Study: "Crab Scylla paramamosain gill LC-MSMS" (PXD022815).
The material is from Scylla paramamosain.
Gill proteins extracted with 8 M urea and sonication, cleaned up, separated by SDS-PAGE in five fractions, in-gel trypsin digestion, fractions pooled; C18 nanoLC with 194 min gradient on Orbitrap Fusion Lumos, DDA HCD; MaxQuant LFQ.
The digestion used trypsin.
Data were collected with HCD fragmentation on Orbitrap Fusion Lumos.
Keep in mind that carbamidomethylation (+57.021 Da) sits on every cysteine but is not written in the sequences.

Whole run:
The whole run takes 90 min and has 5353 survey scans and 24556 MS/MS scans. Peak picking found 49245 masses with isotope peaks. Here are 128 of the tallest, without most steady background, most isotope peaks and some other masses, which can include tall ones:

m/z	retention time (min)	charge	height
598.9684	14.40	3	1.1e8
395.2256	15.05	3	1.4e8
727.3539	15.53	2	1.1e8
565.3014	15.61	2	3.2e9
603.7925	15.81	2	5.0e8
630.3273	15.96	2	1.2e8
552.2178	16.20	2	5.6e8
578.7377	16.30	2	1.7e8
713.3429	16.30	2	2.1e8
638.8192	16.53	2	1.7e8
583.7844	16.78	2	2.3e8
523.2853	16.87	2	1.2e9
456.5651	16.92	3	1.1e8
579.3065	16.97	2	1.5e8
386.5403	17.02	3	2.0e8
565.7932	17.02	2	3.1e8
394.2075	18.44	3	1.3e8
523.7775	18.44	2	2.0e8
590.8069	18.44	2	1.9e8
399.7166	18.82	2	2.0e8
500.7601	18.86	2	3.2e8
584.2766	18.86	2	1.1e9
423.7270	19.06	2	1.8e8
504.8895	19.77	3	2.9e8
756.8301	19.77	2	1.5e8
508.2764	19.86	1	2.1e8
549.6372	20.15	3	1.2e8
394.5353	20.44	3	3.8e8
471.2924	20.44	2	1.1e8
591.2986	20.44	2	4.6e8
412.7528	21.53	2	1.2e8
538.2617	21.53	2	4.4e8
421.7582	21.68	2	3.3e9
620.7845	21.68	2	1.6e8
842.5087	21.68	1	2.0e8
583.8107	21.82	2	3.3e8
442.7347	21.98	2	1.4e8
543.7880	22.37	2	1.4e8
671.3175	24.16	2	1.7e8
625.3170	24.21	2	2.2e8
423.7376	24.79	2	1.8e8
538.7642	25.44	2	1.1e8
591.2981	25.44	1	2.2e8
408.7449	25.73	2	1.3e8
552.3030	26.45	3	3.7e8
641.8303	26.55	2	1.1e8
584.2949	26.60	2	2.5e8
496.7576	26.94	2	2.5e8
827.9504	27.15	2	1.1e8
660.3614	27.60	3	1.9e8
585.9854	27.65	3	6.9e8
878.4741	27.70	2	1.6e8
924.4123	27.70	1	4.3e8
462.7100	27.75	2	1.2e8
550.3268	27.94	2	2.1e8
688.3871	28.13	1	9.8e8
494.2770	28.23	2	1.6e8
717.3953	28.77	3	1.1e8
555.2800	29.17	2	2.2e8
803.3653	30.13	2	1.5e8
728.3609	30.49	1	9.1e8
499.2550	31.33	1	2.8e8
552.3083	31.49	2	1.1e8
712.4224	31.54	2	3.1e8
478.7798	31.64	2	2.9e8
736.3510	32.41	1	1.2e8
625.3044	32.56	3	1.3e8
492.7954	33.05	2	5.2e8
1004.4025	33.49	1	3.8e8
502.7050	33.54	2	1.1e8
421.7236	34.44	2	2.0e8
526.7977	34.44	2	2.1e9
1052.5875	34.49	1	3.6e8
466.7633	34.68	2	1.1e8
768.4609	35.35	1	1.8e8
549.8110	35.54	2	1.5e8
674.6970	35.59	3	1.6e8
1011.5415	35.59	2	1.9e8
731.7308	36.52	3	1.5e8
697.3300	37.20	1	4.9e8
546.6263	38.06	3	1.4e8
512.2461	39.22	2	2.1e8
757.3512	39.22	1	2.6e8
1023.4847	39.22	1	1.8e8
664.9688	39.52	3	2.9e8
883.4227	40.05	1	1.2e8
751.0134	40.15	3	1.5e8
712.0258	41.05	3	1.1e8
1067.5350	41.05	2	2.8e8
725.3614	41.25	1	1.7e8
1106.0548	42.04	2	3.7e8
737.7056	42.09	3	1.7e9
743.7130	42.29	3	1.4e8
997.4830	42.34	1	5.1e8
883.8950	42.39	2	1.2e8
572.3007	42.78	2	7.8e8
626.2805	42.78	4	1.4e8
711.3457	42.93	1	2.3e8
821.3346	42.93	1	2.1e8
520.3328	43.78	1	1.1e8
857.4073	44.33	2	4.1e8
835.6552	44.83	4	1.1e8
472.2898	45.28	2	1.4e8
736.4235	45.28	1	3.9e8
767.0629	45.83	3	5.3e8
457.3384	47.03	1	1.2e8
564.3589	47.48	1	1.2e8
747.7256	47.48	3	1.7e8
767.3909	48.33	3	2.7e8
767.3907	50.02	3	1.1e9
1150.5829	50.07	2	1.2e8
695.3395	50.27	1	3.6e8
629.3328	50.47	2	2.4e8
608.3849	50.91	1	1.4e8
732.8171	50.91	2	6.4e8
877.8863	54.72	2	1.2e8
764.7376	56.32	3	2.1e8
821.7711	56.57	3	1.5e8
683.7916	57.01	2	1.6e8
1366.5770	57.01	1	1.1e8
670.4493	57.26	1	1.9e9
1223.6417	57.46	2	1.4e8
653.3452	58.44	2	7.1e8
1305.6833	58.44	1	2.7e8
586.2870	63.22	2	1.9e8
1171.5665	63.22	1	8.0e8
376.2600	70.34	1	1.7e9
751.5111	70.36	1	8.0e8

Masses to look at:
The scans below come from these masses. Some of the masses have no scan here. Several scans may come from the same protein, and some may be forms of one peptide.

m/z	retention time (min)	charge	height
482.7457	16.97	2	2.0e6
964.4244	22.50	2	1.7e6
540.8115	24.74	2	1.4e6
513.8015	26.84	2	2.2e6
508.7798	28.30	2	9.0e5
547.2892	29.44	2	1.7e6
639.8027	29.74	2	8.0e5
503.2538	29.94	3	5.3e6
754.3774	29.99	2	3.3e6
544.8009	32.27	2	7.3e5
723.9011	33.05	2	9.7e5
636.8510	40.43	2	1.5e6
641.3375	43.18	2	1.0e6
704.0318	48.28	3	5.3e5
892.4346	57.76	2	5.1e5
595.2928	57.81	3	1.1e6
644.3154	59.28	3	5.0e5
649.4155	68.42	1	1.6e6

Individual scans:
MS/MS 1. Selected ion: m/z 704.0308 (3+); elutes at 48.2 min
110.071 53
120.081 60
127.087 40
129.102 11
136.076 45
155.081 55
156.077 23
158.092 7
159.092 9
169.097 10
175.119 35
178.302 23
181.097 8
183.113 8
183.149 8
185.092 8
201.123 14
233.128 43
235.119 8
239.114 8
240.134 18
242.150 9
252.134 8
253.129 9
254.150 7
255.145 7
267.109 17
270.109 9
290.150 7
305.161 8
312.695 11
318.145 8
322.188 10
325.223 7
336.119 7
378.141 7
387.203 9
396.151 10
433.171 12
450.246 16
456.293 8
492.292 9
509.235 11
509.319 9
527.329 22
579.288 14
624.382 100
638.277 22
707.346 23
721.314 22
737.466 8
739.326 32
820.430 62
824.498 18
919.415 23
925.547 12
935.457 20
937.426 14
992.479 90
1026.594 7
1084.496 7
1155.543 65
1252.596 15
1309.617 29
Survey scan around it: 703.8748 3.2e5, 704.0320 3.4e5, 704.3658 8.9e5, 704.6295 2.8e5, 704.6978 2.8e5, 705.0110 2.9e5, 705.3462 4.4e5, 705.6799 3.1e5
Fragment annotation:
110.07  imm(H)
120.08  imm(F)
239.11  a2
240.13  int(PAA)
255.15  y2-17
267.11  b2
312.70  y6^2
378.14  b3-18
396.15  b3
456.29  y4
509.24  b4
509.32  int(PAAIR)
527.33  y5
624.38  y6
638.28  b5
721.31  b6-18
737.47  y7
739.33  b6
824.50  y8
919.42  b8-18
925.55  y9
937.43  b8
1026.59  y10
1084.50  b9
Leading candidate: HEELETPTFTTSIPAAIRP
Conf.: very strong
Source protein: CLIC N-terminal domain-containing protein (O3P69_008440, A0AAW0SLK4)

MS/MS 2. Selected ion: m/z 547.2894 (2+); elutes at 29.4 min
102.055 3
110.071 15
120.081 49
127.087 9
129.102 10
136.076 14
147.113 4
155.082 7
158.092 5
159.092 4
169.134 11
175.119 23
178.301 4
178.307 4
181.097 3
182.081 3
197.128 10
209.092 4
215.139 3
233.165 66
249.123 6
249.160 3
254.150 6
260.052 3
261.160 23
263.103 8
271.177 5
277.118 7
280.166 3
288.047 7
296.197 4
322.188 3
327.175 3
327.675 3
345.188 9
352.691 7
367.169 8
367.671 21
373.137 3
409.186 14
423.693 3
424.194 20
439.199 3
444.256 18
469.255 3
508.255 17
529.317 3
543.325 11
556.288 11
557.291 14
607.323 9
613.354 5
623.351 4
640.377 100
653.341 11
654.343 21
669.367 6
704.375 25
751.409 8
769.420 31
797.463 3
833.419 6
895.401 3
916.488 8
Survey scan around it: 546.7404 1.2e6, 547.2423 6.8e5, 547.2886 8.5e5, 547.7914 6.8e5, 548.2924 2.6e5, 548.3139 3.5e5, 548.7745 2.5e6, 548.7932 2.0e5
Fragment annotation:
102.06  imm(E)
120.08  imm(F)
158.09  y1-17
175.12  y1
233.17  a2
261.16  b2
296.20  int(PVV)
345.19  y3-64
352.69  y6^2
409.19  y3
444.26  y4-64
508.26  y4
543.33  y5-64
607.32  y5
640.38  y6-64
704.38  y6
769.42  y7-64
833.42  y7
916.49  y8-64
Leading candidate: LFEPVVSM[+15.9949]R
Conf.: very strong
Source protein: vesicle-fusing ATPase (O3P69_018803, A0AAW0STN2)

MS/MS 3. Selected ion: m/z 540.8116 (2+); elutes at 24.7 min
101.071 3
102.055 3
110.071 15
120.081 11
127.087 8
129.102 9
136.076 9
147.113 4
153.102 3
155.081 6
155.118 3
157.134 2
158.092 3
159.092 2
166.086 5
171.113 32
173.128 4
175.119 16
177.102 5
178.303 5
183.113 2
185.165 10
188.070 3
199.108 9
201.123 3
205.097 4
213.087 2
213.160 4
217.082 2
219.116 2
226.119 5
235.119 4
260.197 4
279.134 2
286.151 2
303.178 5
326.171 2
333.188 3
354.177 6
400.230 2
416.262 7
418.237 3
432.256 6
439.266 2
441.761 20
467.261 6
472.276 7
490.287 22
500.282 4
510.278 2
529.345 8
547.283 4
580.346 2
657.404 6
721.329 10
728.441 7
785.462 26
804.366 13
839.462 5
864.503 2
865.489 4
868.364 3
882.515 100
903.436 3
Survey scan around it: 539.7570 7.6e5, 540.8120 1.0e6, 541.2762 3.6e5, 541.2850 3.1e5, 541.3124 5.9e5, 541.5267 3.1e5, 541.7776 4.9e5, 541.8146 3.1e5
Fragment annotation:
101.07  imm(Q)
127.09  int(PG-28)
155.08  int(PG)
158.09  y1-17
171.11  a2
175.12  y1
199.11  b2
226.12  int(PGA)
286.15  y3-17
303.18  y3
354.18  int(PGAQ)
416.26  y4
441.76  y9^2
467.26  int(PGAQL)
490.29  y10^2
529.35  y5
580.35  int(PGAQLI)
657.40  y6
728.44  y7
785.46  y8
865.49  y9-17
882.52  y9
Leading candidate: TPPGAQLIGAR
Conf.: very strong
Source protein: Chitin-binding type-2 domain-containing protein (O3P69_001495, A0AAW0V256)

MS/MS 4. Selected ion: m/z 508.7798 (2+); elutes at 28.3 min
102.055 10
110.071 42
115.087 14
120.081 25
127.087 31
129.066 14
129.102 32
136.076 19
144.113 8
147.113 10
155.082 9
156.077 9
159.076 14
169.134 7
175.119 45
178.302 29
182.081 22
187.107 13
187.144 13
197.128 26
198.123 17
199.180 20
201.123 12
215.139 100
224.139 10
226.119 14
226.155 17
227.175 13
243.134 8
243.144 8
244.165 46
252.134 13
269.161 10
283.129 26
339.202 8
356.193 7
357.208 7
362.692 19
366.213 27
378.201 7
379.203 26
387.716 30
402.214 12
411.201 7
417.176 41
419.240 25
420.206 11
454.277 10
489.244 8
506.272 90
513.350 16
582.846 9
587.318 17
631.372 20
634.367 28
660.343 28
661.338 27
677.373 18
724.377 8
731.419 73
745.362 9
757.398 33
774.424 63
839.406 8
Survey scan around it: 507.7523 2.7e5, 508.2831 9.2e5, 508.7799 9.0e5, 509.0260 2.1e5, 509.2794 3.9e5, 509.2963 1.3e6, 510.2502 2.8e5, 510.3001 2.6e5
Fragment annotation:
102.06  a1
120.08  imm(F)
175.12  y1
215.14  a2
243.13  b2
356.19  int(PK[+43.0058]S)
379.20  y6-17^2
387.72  y6^2
402.21  y3-17
419.24  y3
489.24  y4-17
506.27  y4
660.34  y5-17
677.37  y5
757.40  y6-17
774.42  y6
Leading candidate: EIPK[+43.0058]SPFR
Conf.: strong
Source protein: Calponin-homology (CH) domain-containing protein (O3P69_012876, A0AAW0TUK1)

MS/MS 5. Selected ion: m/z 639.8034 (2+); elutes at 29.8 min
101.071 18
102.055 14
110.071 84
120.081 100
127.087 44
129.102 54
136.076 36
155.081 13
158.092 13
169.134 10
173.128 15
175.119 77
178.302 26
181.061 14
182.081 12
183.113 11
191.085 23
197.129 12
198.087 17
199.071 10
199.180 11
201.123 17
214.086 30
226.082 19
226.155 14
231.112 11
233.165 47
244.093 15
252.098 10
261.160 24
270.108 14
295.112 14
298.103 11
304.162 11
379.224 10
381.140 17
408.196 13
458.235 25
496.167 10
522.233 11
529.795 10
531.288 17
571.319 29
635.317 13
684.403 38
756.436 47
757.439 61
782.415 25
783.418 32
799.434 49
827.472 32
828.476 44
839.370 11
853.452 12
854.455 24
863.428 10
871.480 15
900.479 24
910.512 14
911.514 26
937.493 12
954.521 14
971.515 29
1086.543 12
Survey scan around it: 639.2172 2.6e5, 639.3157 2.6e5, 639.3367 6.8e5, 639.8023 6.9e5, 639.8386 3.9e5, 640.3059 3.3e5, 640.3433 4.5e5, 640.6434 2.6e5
Fragment annotation:
101.07  a1
102.06  imm(E)
158.09  y1-17
175.12  y1
226.08  b2-18
244.09  b2
298.10  b3-17
304.16  y2
458.24  y4-64
522.23  y4
571.32  y5-64
635.32  y5
684.40  y6-64
799.43  y7-64
863.43  y7
900.48  y8-64
971.52  y9-64
1086.54  y10-64
Leading candidate: QDATDLLM[+15.9949]AER
Conf.: strong
Source protein: Adapter molecule Crk (O3P69_009618, A0AAW0SWB9)

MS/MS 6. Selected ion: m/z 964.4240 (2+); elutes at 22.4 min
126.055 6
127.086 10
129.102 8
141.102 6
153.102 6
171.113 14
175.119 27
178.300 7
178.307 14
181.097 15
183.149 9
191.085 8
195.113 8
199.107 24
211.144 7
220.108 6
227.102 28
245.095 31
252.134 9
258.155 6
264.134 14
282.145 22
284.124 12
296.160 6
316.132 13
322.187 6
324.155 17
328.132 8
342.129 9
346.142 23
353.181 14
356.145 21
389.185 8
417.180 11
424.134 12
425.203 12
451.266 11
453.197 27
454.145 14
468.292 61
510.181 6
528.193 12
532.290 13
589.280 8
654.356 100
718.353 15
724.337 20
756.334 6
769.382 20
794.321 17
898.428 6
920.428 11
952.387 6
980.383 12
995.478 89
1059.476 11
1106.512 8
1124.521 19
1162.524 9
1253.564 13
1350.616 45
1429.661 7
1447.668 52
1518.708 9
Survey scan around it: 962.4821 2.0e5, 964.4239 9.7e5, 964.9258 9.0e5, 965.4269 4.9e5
Fragment annotation:
171.11  a2
175.12  y1
181.10  b2-18
199.11  b2
258.16  y2-64
282.15  b3-64
328.13  b3-18
346.14  b3
353.18  b4-64
389.19  a4
417.18  b4
468.29  y4-64
532.29  y4
654.36  y6-64
718.35  y6
724.34  y13-64^2
756.33  y13^2
769.38  y7-64
898.43  y8-64
995.48  y9-64
1059.48  y9
1124.52  y10-64
1253.56  y11-64
1350.62  y12-64
1447.67  y13-64
1518.71  y14-64
Leading candidate: TPM[+15.9949]APPEEPEDGEPIM[+15.9949]R
Conf.: strong
Source protein: Dystroglycan 1 (O3P69_012857, A0AAW0TTL6)

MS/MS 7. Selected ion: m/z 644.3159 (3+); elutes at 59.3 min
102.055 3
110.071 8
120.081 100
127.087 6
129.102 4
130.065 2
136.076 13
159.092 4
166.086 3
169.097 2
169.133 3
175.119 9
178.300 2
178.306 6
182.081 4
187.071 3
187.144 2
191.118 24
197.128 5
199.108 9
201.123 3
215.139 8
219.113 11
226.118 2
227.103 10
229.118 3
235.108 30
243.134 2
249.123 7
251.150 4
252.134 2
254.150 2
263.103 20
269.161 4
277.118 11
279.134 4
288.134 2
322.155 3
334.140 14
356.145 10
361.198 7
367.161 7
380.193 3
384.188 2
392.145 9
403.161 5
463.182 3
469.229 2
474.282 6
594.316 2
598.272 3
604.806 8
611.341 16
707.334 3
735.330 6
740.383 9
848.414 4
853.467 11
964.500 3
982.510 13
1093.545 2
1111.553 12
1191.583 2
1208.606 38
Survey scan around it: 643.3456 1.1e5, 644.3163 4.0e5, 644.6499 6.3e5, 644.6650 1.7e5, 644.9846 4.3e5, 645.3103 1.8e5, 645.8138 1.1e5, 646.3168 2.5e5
Fragment annotation:
102.06  imm(E)
110.07  imm(H)
120.08  imm(F)
159.09  imm(W)
175.12  y1
187.07  int(AD)
191.12  a2
199.11  int(PE-28)
215.14  int(EI-28)
219.11  b2
227.10  int(PE)
235.11  int(DF-28)
243.13  int(EI)
249.12  int(FE-28)
251.15  int(HL)
263.10  int(DF)
277.12  int(FE)
334.14  b3
356.15  int(PEE)
361.20  y2
380.19  int(LEH)
392.15  int(DFE)
463.18  int(ADFE)
469.23  int(EIPE)
474.28  y3
594.32  y4-17
598.27  int(PEELE)
604.81  y9^2
611.34  y4
735.33  int(PEELEH)
740.38  y5
853.47  y6
964.50  y7-18
982.51  y7
1093.55  y8-18
1111.55  y8
1191.58  y9-17
1208.61  y9
Leading candidate: FADFEIPEELEHLWR
Conf.: very strong
Source protein: CLIC N-terminal domain-containing protein (O3P69_008440, A0AAW0SLK4)

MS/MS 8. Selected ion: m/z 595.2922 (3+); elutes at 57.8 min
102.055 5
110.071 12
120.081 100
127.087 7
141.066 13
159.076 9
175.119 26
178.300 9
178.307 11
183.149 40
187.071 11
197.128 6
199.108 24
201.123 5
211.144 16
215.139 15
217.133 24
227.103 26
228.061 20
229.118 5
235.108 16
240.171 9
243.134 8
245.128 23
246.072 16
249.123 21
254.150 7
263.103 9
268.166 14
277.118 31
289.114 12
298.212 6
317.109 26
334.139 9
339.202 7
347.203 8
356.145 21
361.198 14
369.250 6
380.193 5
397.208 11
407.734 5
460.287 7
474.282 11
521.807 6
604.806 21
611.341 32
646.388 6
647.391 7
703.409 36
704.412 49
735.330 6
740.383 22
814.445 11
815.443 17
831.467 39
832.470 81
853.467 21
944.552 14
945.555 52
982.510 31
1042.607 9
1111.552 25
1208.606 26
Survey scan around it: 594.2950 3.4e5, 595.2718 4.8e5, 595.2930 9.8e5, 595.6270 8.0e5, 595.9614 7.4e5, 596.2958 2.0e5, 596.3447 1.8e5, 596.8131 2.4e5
Relative to scan 7, the neutral mass is about 147.07 Da lighter. Recurring here: scan 7's y3, y4, y5, y6, y7, y8, y9 and y9^2. Shifted by that mass: that scan's b3 to 187.07 (b2 here).
Fragment annotation:
102.06  imm(E)
110.07  imm(H)
120.08  imm(F)
159.08  a2
175.12  y1
187.07  b2
334.14  b3
356.15  int(PEE)
361.20  y2
380.19  int(LEH)
474.28  y3
604.81  y9^2
611.34  y4
735.33  int(PEELEH)
740.38  y5
853.47  y6
982.51  y7
1111.55  y8
1208.61  y9
Leading candidate: ADFEIPEELEHLWR
Conf.: very strong
Source protein: CLIC N-terminal domain-containing protein (O3P69_008440, A0AAW0SLK4)

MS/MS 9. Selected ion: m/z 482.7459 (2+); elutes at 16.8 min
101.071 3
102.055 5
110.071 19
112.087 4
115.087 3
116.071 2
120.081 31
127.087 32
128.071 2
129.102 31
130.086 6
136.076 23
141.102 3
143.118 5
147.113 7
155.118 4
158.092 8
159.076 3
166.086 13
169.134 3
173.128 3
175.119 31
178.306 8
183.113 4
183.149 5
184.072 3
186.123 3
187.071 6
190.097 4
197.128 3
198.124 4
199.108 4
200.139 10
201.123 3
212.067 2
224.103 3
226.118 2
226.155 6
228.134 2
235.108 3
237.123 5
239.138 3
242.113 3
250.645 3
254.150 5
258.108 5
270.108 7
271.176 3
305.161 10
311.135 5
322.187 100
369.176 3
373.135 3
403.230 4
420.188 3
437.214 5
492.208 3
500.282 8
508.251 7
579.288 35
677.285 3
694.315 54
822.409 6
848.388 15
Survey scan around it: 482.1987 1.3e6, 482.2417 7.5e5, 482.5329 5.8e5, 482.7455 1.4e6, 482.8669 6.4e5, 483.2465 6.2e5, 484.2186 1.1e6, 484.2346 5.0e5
Fragment annotation:
112.09  imm(R-17)
115.09  a1
120.08  imm(F)
158.09  y1-17
159.08  int(DA-28)
175.12  y1
187.07  int(DA)
254.15  b2-17
258.11  int(DAA)
271.18  b2
305.16  y2-17
322.19  y2
369.18  b3-17
373.14  int(DAAD)
420.19  y3-17
437.21  y3
508.25  y4
579.29  y5
677.29  y6-17
694.32  y6
822.41  y7
Leading candidate: [+43.0058]-VKDAADFR
Conf.: weak
Also possible: VK[+43.0058]DAADFR [very weak]
The fragments leave the site open.
Source protein: Calponin-homology (CH) domain-containing protein (O3P69_012876, A0AAW0TUK1)

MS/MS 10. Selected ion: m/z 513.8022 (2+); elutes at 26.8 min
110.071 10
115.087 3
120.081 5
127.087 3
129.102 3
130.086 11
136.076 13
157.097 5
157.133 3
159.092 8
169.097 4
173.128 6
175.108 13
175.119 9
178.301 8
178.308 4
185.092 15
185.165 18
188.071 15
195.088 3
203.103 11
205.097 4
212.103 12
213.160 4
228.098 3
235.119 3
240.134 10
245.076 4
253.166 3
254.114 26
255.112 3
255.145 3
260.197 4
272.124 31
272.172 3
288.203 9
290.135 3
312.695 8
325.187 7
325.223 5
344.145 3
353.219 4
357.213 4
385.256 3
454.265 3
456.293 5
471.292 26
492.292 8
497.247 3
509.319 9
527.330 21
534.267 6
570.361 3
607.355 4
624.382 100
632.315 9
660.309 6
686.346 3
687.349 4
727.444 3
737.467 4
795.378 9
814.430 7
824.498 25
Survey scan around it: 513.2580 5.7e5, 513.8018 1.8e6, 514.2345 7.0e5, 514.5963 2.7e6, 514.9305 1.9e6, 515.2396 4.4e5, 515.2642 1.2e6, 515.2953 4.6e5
Relative to scan 1, this peptide measures about 1083.48 Da lighter. Recurring here: that scan's y4, y5, y6, y6^2, y7 and y8.
Fragment annotation:
169.10  int(PA)
175.11  a2
185.09  b2-18
203.10  b2
240.13  int(PAA)
255.15  y2-17
272.12  b3-18
272.17  y2
290.14  b3
312.70  y6^2
353.22  int(IPAA)
385.26  y3
456.29  y4
509.32  int(PAAIR)
527.33  y5
607.36  y6-17
624.38  y6
737.47  y7
824.50  y8
Leading candidate: TTSIPAAIRP
Conf.: very strong
Source protein: CLIC N-terminal domain-containing protein (O3P69_008440, A0AAW0SLK4)

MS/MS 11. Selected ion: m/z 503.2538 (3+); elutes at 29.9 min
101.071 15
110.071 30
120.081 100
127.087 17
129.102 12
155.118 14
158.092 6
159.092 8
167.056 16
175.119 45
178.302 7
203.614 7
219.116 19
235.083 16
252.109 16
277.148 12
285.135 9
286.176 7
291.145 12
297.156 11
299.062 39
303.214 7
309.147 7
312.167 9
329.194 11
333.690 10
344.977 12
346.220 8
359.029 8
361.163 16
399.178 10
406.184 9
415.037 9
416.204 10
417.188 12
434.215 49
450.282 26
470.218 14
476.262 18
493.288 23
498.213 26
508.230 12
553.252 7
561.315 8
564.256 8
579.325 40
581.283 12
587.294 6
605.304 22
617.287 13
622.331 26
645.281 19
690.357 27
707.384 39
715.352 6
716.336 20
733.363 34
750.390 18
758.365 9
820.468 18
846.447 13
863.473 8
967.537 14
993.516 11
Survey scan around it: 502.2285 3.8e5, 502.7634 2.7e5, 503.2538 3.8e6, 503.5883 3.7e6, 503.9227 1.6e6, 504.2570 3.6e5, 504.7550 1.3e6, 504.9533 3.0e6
Fragment annotation:
101.07  imm(Q)
110.07  imm(H)
120.08  imm(F)
158.09  y1-17
175.12  y1
219.12  a2
252.11  int(NH)
285.14  int(HF)
297.16  b3-64
329.19  y2-17
346.22  y2
399.18  int(NHF)
434.22  b4-64
470.22  a4
476.26  y3-17
493.29  y3
498.21  b4
581.28  b5-64
605.30  y4-17
617.29  a5
622.33  y4
645.28  b5
733.36  y5-17
750.39  y5
758.37  b6
846.45  y6-17
863.47  y6
993.52  y7-17
Leading candidate: M[+15.9949]VNHFLQEFK[+43.0058]R
Conf.: strong
Source protein: Heat shock 70 kDa protein cognate 4 (O3P69_009666, A0AAW0SHK9)

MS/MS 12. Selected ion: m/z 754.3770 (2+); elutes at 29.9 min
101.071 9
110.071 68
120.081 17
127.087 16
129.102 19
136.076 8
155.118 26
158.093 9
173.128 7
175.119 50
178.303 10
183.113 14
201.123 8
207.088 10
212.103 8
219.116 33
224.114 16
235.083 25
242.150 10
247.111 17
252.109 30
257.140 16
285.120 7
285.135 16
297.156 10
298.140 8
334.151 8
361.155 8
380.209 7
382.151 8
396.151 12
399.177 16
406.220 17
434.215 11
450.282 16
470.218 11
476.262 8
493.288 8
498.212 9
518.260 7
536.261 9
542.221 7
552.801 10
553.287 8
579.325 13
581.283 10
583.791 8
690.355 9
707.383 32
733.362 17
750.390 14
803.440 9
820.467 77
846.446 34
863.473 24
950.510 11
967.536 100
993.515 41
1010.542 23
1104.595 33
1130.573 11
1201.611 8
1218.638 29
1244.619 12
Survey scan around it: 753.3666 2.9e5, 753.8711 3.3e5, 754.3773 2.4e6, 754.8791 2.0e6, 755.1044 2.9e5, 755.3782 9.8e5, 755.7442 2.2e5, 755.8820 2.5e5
Fragment annotation:
101.07  imm(Q)
110.07  imm(H)
120.08  imm(F)
158.09  y1-17
175.12  y1
224.11  int(NH-28)
242.15  int(LQ)
252.11  int(NH)
257.14  int(HF-28)
285.14  int(HF)
399.18  int(NHF)
450.28  y3
518.26  int(FLQE)
552.80  y8^2
579.33  y4
690.36  y5-17
707.38  y5
803.44  y6-17
820.47  y6
950.51  y7-17
967.54  y7
1104.60  y8
1201.61  y9-17
1218.64  y9
Leading candidate: [+43.0058]-M[+15.9949]VNHFLQEFKR
Conf.: strong
Source protein: Heat shock 70 kDa protein cognate 4 (O3P69_009666, A0AAW0SHK9)

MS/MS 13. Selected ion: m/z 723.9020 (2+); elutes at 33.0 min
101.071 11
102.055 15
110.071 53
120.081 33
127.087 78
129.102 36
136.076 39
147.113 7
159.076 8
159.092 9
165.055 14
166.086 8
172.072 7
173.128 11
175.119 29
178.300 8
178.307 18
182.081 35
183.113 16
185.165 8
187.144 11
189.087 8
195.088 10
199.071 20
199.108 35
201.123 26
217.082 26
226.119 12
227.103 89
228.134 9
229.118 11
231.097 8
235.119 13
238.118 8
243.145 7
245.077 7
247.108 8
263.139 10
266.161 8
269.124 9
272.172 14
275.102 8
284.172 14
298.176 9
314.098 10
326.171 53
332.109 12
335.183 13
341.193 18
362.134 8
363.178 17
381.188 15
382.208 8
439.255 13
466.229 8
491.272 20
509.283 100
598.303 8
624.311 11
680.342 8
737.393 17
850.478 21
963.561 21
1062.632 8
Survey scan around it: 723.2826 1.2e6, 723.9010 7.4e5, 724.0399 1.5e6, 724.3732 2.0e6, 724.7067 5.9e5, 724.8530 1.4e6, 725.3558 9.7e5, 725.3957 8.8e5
Fragment annotation:
102.06  imm(E)
110.07  imm(H)
129.10  y1-18
147.11  y1
159.08  b2
226.12  int(PAG)
228.13  a3
238.12  b3-18
266.16  y2-18
284.17  y2
326.17  int(PEV)
341.19  y3
363.18  int(PAGH)
439.26  int(PEVI)
466.23  b5-18
509.28  y5
624.31  y6
737.39  y7
850.48  y8
963.56  y9
1062.63  y10
Leading candidate: GTPEVIILDPAGHK
Conf.: very strong
Source protein: Calponin-homology (CH) domain-containing protein (O3P69_012876, A0AAW0TUK1)

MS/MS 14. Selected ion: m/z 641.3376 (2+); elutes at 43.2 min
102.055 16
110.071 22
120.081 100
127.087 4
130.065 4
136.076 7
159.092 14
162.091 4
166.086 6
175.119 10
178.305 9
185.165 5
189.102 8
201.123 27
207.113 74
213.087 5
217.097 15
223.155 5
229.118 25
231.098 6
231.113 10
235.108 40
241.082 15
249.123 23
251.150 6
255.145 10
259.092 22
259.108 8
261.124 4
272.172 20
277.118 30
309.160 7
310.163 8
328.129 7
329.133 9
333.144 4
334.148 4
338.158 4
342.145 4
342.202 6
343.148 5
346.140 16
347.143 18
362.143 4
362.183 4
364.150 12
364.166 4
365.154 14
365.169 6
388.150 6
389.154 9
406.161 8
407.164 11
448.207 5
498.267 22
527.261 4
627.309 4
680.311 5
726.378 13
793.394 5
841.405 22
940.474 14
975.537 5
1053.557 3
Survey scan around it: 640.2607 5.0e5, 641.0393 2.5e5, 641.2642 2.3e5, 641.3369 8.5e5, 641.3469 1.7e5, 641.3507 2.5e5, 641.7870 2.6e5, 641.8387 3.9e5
Fragment annotation:
102.06  imm(E)
175.12  y1
201.12  a2
229.12  b2
255.15  y2-17
272.17  y2
342.20  b3
498.27  y4
627.31  y5
726.38  y6
841.41  y7
940.47  y8
1053.56  y9
Leading candidate: DLLVDVEPEPR
Conf.: very strong
Source protein: RING-type domain-containing protein (O3P69_015364, A0AAW0T469)

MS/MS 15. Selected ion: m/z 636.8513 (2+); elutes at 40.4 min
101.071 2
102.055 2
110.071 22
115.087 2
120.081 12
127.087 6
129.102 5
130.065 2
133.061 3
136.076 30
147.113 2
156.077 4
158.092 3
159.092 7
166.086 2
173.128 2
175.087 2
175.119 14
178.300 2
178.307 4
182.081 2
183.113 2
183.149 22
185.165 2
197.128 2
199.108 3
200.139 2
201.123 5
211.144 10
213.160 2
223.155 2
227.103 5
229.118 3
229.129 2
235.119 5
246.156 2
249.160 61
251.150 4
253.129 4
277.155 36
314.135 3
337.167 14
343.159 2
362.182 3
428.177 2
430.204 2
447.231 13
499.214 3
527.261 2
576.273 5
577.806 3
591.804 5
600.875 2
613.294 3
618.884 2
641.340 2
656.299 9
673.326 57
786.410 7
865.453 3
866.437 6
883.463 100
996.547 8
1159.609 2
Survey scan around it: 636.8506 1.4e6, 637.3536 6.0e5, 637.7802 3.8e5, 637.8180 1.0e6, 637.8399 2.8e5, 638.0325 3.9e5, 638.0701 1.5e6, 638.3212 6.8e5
Fragment annotation:
102.06  imm(E)
136.08  imm(Y)
158.09  y1-17
175.12  y1
183.15  int(IP-28)
199.11  int(PE-28)
211.14  int(IP)
227.10  int(PE)
229.13  y2-17
246.16  y2
249.16  a2
277.16  b2
314.14  int(PES)
337.17  y6^2
428.18  int(PESN)
430.20  y4-17
447.23  y4
499.21  int(PESNA)
576.27  y5
656.30  y6-17
673.33  y6
786.41  y7
865.45  y8-18
866.44  y8-17
883.46  y8
996.55  y9
1159.61  y10
Leading candidate: IYIPLPESNAR
Conf.: very strong
Source protein: vesicle-fusing ATPase (O3P69_018803, A0AAW0STN2)

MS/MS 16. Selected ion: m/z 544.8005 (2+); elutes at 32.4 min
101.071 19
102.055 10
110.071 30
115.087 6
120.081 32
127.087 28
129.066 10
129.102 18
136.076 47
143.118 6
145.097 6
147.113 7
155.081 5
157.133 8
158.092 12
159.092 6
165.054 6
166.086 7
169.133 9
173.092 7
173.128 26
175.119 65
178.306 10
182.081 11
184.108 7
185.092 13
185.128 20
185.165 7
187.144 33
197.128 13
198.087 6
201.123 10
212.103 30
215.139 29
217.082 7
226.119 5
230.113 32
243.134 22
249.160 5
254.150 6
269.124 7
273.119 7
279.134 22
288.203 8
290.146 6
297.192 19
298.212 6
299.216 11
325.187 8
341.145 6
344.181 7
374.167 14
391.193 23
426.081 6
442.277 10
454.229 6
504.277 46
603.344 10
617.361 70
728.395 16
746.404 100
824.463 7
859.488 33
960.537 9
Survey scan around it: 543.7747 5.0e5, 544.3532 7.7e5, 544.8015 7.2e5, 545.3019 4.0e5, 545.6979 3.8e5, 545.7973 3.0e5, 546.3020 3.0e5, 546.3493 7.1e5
Fragment annotation:
101.07  a2
102.06  imm(E)
129.07  b2
145.10  int(AT-28)
155.08  int(AT-18)
158.09  y1-17
173.09  int(AT)
175.12  y1
187.14  int(TL-28)
197.13  int(TL-18)
212.10  b3-18
215.14  int(TL)
217.08  int(TD)
230.11  b3
243.13  int(LE)
273.12  y2-17
290.15  y2
325.19  b4-18
344.18  int(TLE)
374.17  y3-17
391.19  y3
454.23  b5-18
504.28  y4
617.36  y5
728.40  y6-18
746.40  y6
859.49  y7
960.54  y8
Leading candidate: GATLEIITDR
Conf.: very strong
Source protein: Eukaryotic peptide chain release factor subunit 1 (O3P69_017239, A0AAW0TVK9)

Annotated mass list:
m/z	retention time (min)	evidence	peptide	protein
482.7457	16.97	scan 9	[+43.0058]-VKDAADFR (site uncertain)	Calponin-homology (CH) domain-containing protein (A0AAW0TUK1)
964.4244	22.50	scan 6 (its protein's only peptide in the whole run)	TPM[+15.9949]APPEEPEDGEPIM[+15.9949]R	Dystroglycan 1 (A0AAW0TTL6) (rests on one peptide)
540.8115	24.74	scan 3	TPPGAQLIGAR	Chitin-binding type-2 domain-containing protein (A0AAW0V256)
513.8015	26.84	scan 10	TTSIPAAIRP	CLIC N-terminal domain-containing protein (A0AAW0SLK4)
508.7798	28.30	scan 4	EIPK[+43.0058]SPFR	Calponin-homology (CH) domain-containing protein (A0AAW0TUK1)
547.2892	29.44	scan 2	LFEPVVSM[+15.9949]R	vesicle-fusing ATPase (A0AAW0STN2)
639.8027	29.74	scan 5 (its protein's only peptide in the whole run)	QDATDLLM[+15.9949]AER	Adapter molecule Crk (A0AAW0SWB9) (rests on one peptide)
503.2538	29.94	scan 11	M[+15.9949]VNHFLQEFK[+43.0058]R	Heat shock 70 kDa protein cognate 4 (A0AAW0SHK9)
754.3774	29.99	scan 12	[+43.0058]-M[+15.9949]VNHFLQEFKR	Heat shock 70 kDa protein cognate 4 (A0AAW0SHK9)
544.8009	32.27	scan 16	GATLEIITDR	Eukaryotic peptide chain release factor subunit 1 (A0AAW0TVK9)
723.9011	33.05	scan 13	GTPEVIILDPAGHK	Calponin-homology (CH) domain-containing protein (A0AAW0TUK1)
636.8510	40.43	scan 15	IYIPLPESNAR	vesicle-fusing ATPase (A0AAW0STN2)
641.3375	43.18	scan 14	DLLVDVEPEPR	RING-type domain-containing protein (A0AAW0T469)
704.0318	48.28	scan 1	HEELETPTFTTSIPAAIRP	CLIC N-terminal domain-containing protein (A0AAW0SLK4)
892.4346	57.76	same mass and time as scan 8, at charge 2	ADFEIPEELEHLWR	CLIC N-terminal domain-containing protein (A0AAW0SLK4)
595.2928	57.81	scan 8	ADFEIPEELEHLWR	CLIC N-terminal domain-containing protein (A0AAW0SLK4)
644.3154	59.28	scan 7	FADFEIPEELEHLWR	CLIC N-terminal domain-containing protein (A0AAW0SLK4)
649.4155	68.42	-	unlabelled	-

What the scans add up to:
- Scans 1, 7, 8 and 10: 4 peptides of CLIC N-terminal domain-containing protein (O3P69_008440, A0AAW0SLK4). These scans cover residues 256-270 and 306-324 of its 324 residues.
- Scans 2 and 15: 2 peptides of vesicle-fusing ATPase (O3P69_018803, A0AAW0STN2). These scans cover residues 295-305 and 403-411 of its 443 residues.
- Scans 4, 9 and 13: 3 peptides of Calponin-homology (CH) domain-containing protein (O3P69_012876, A0AAW0TUK1). These scans cover residues 358-365, 408-421 and 491-498 of its 1153 residues.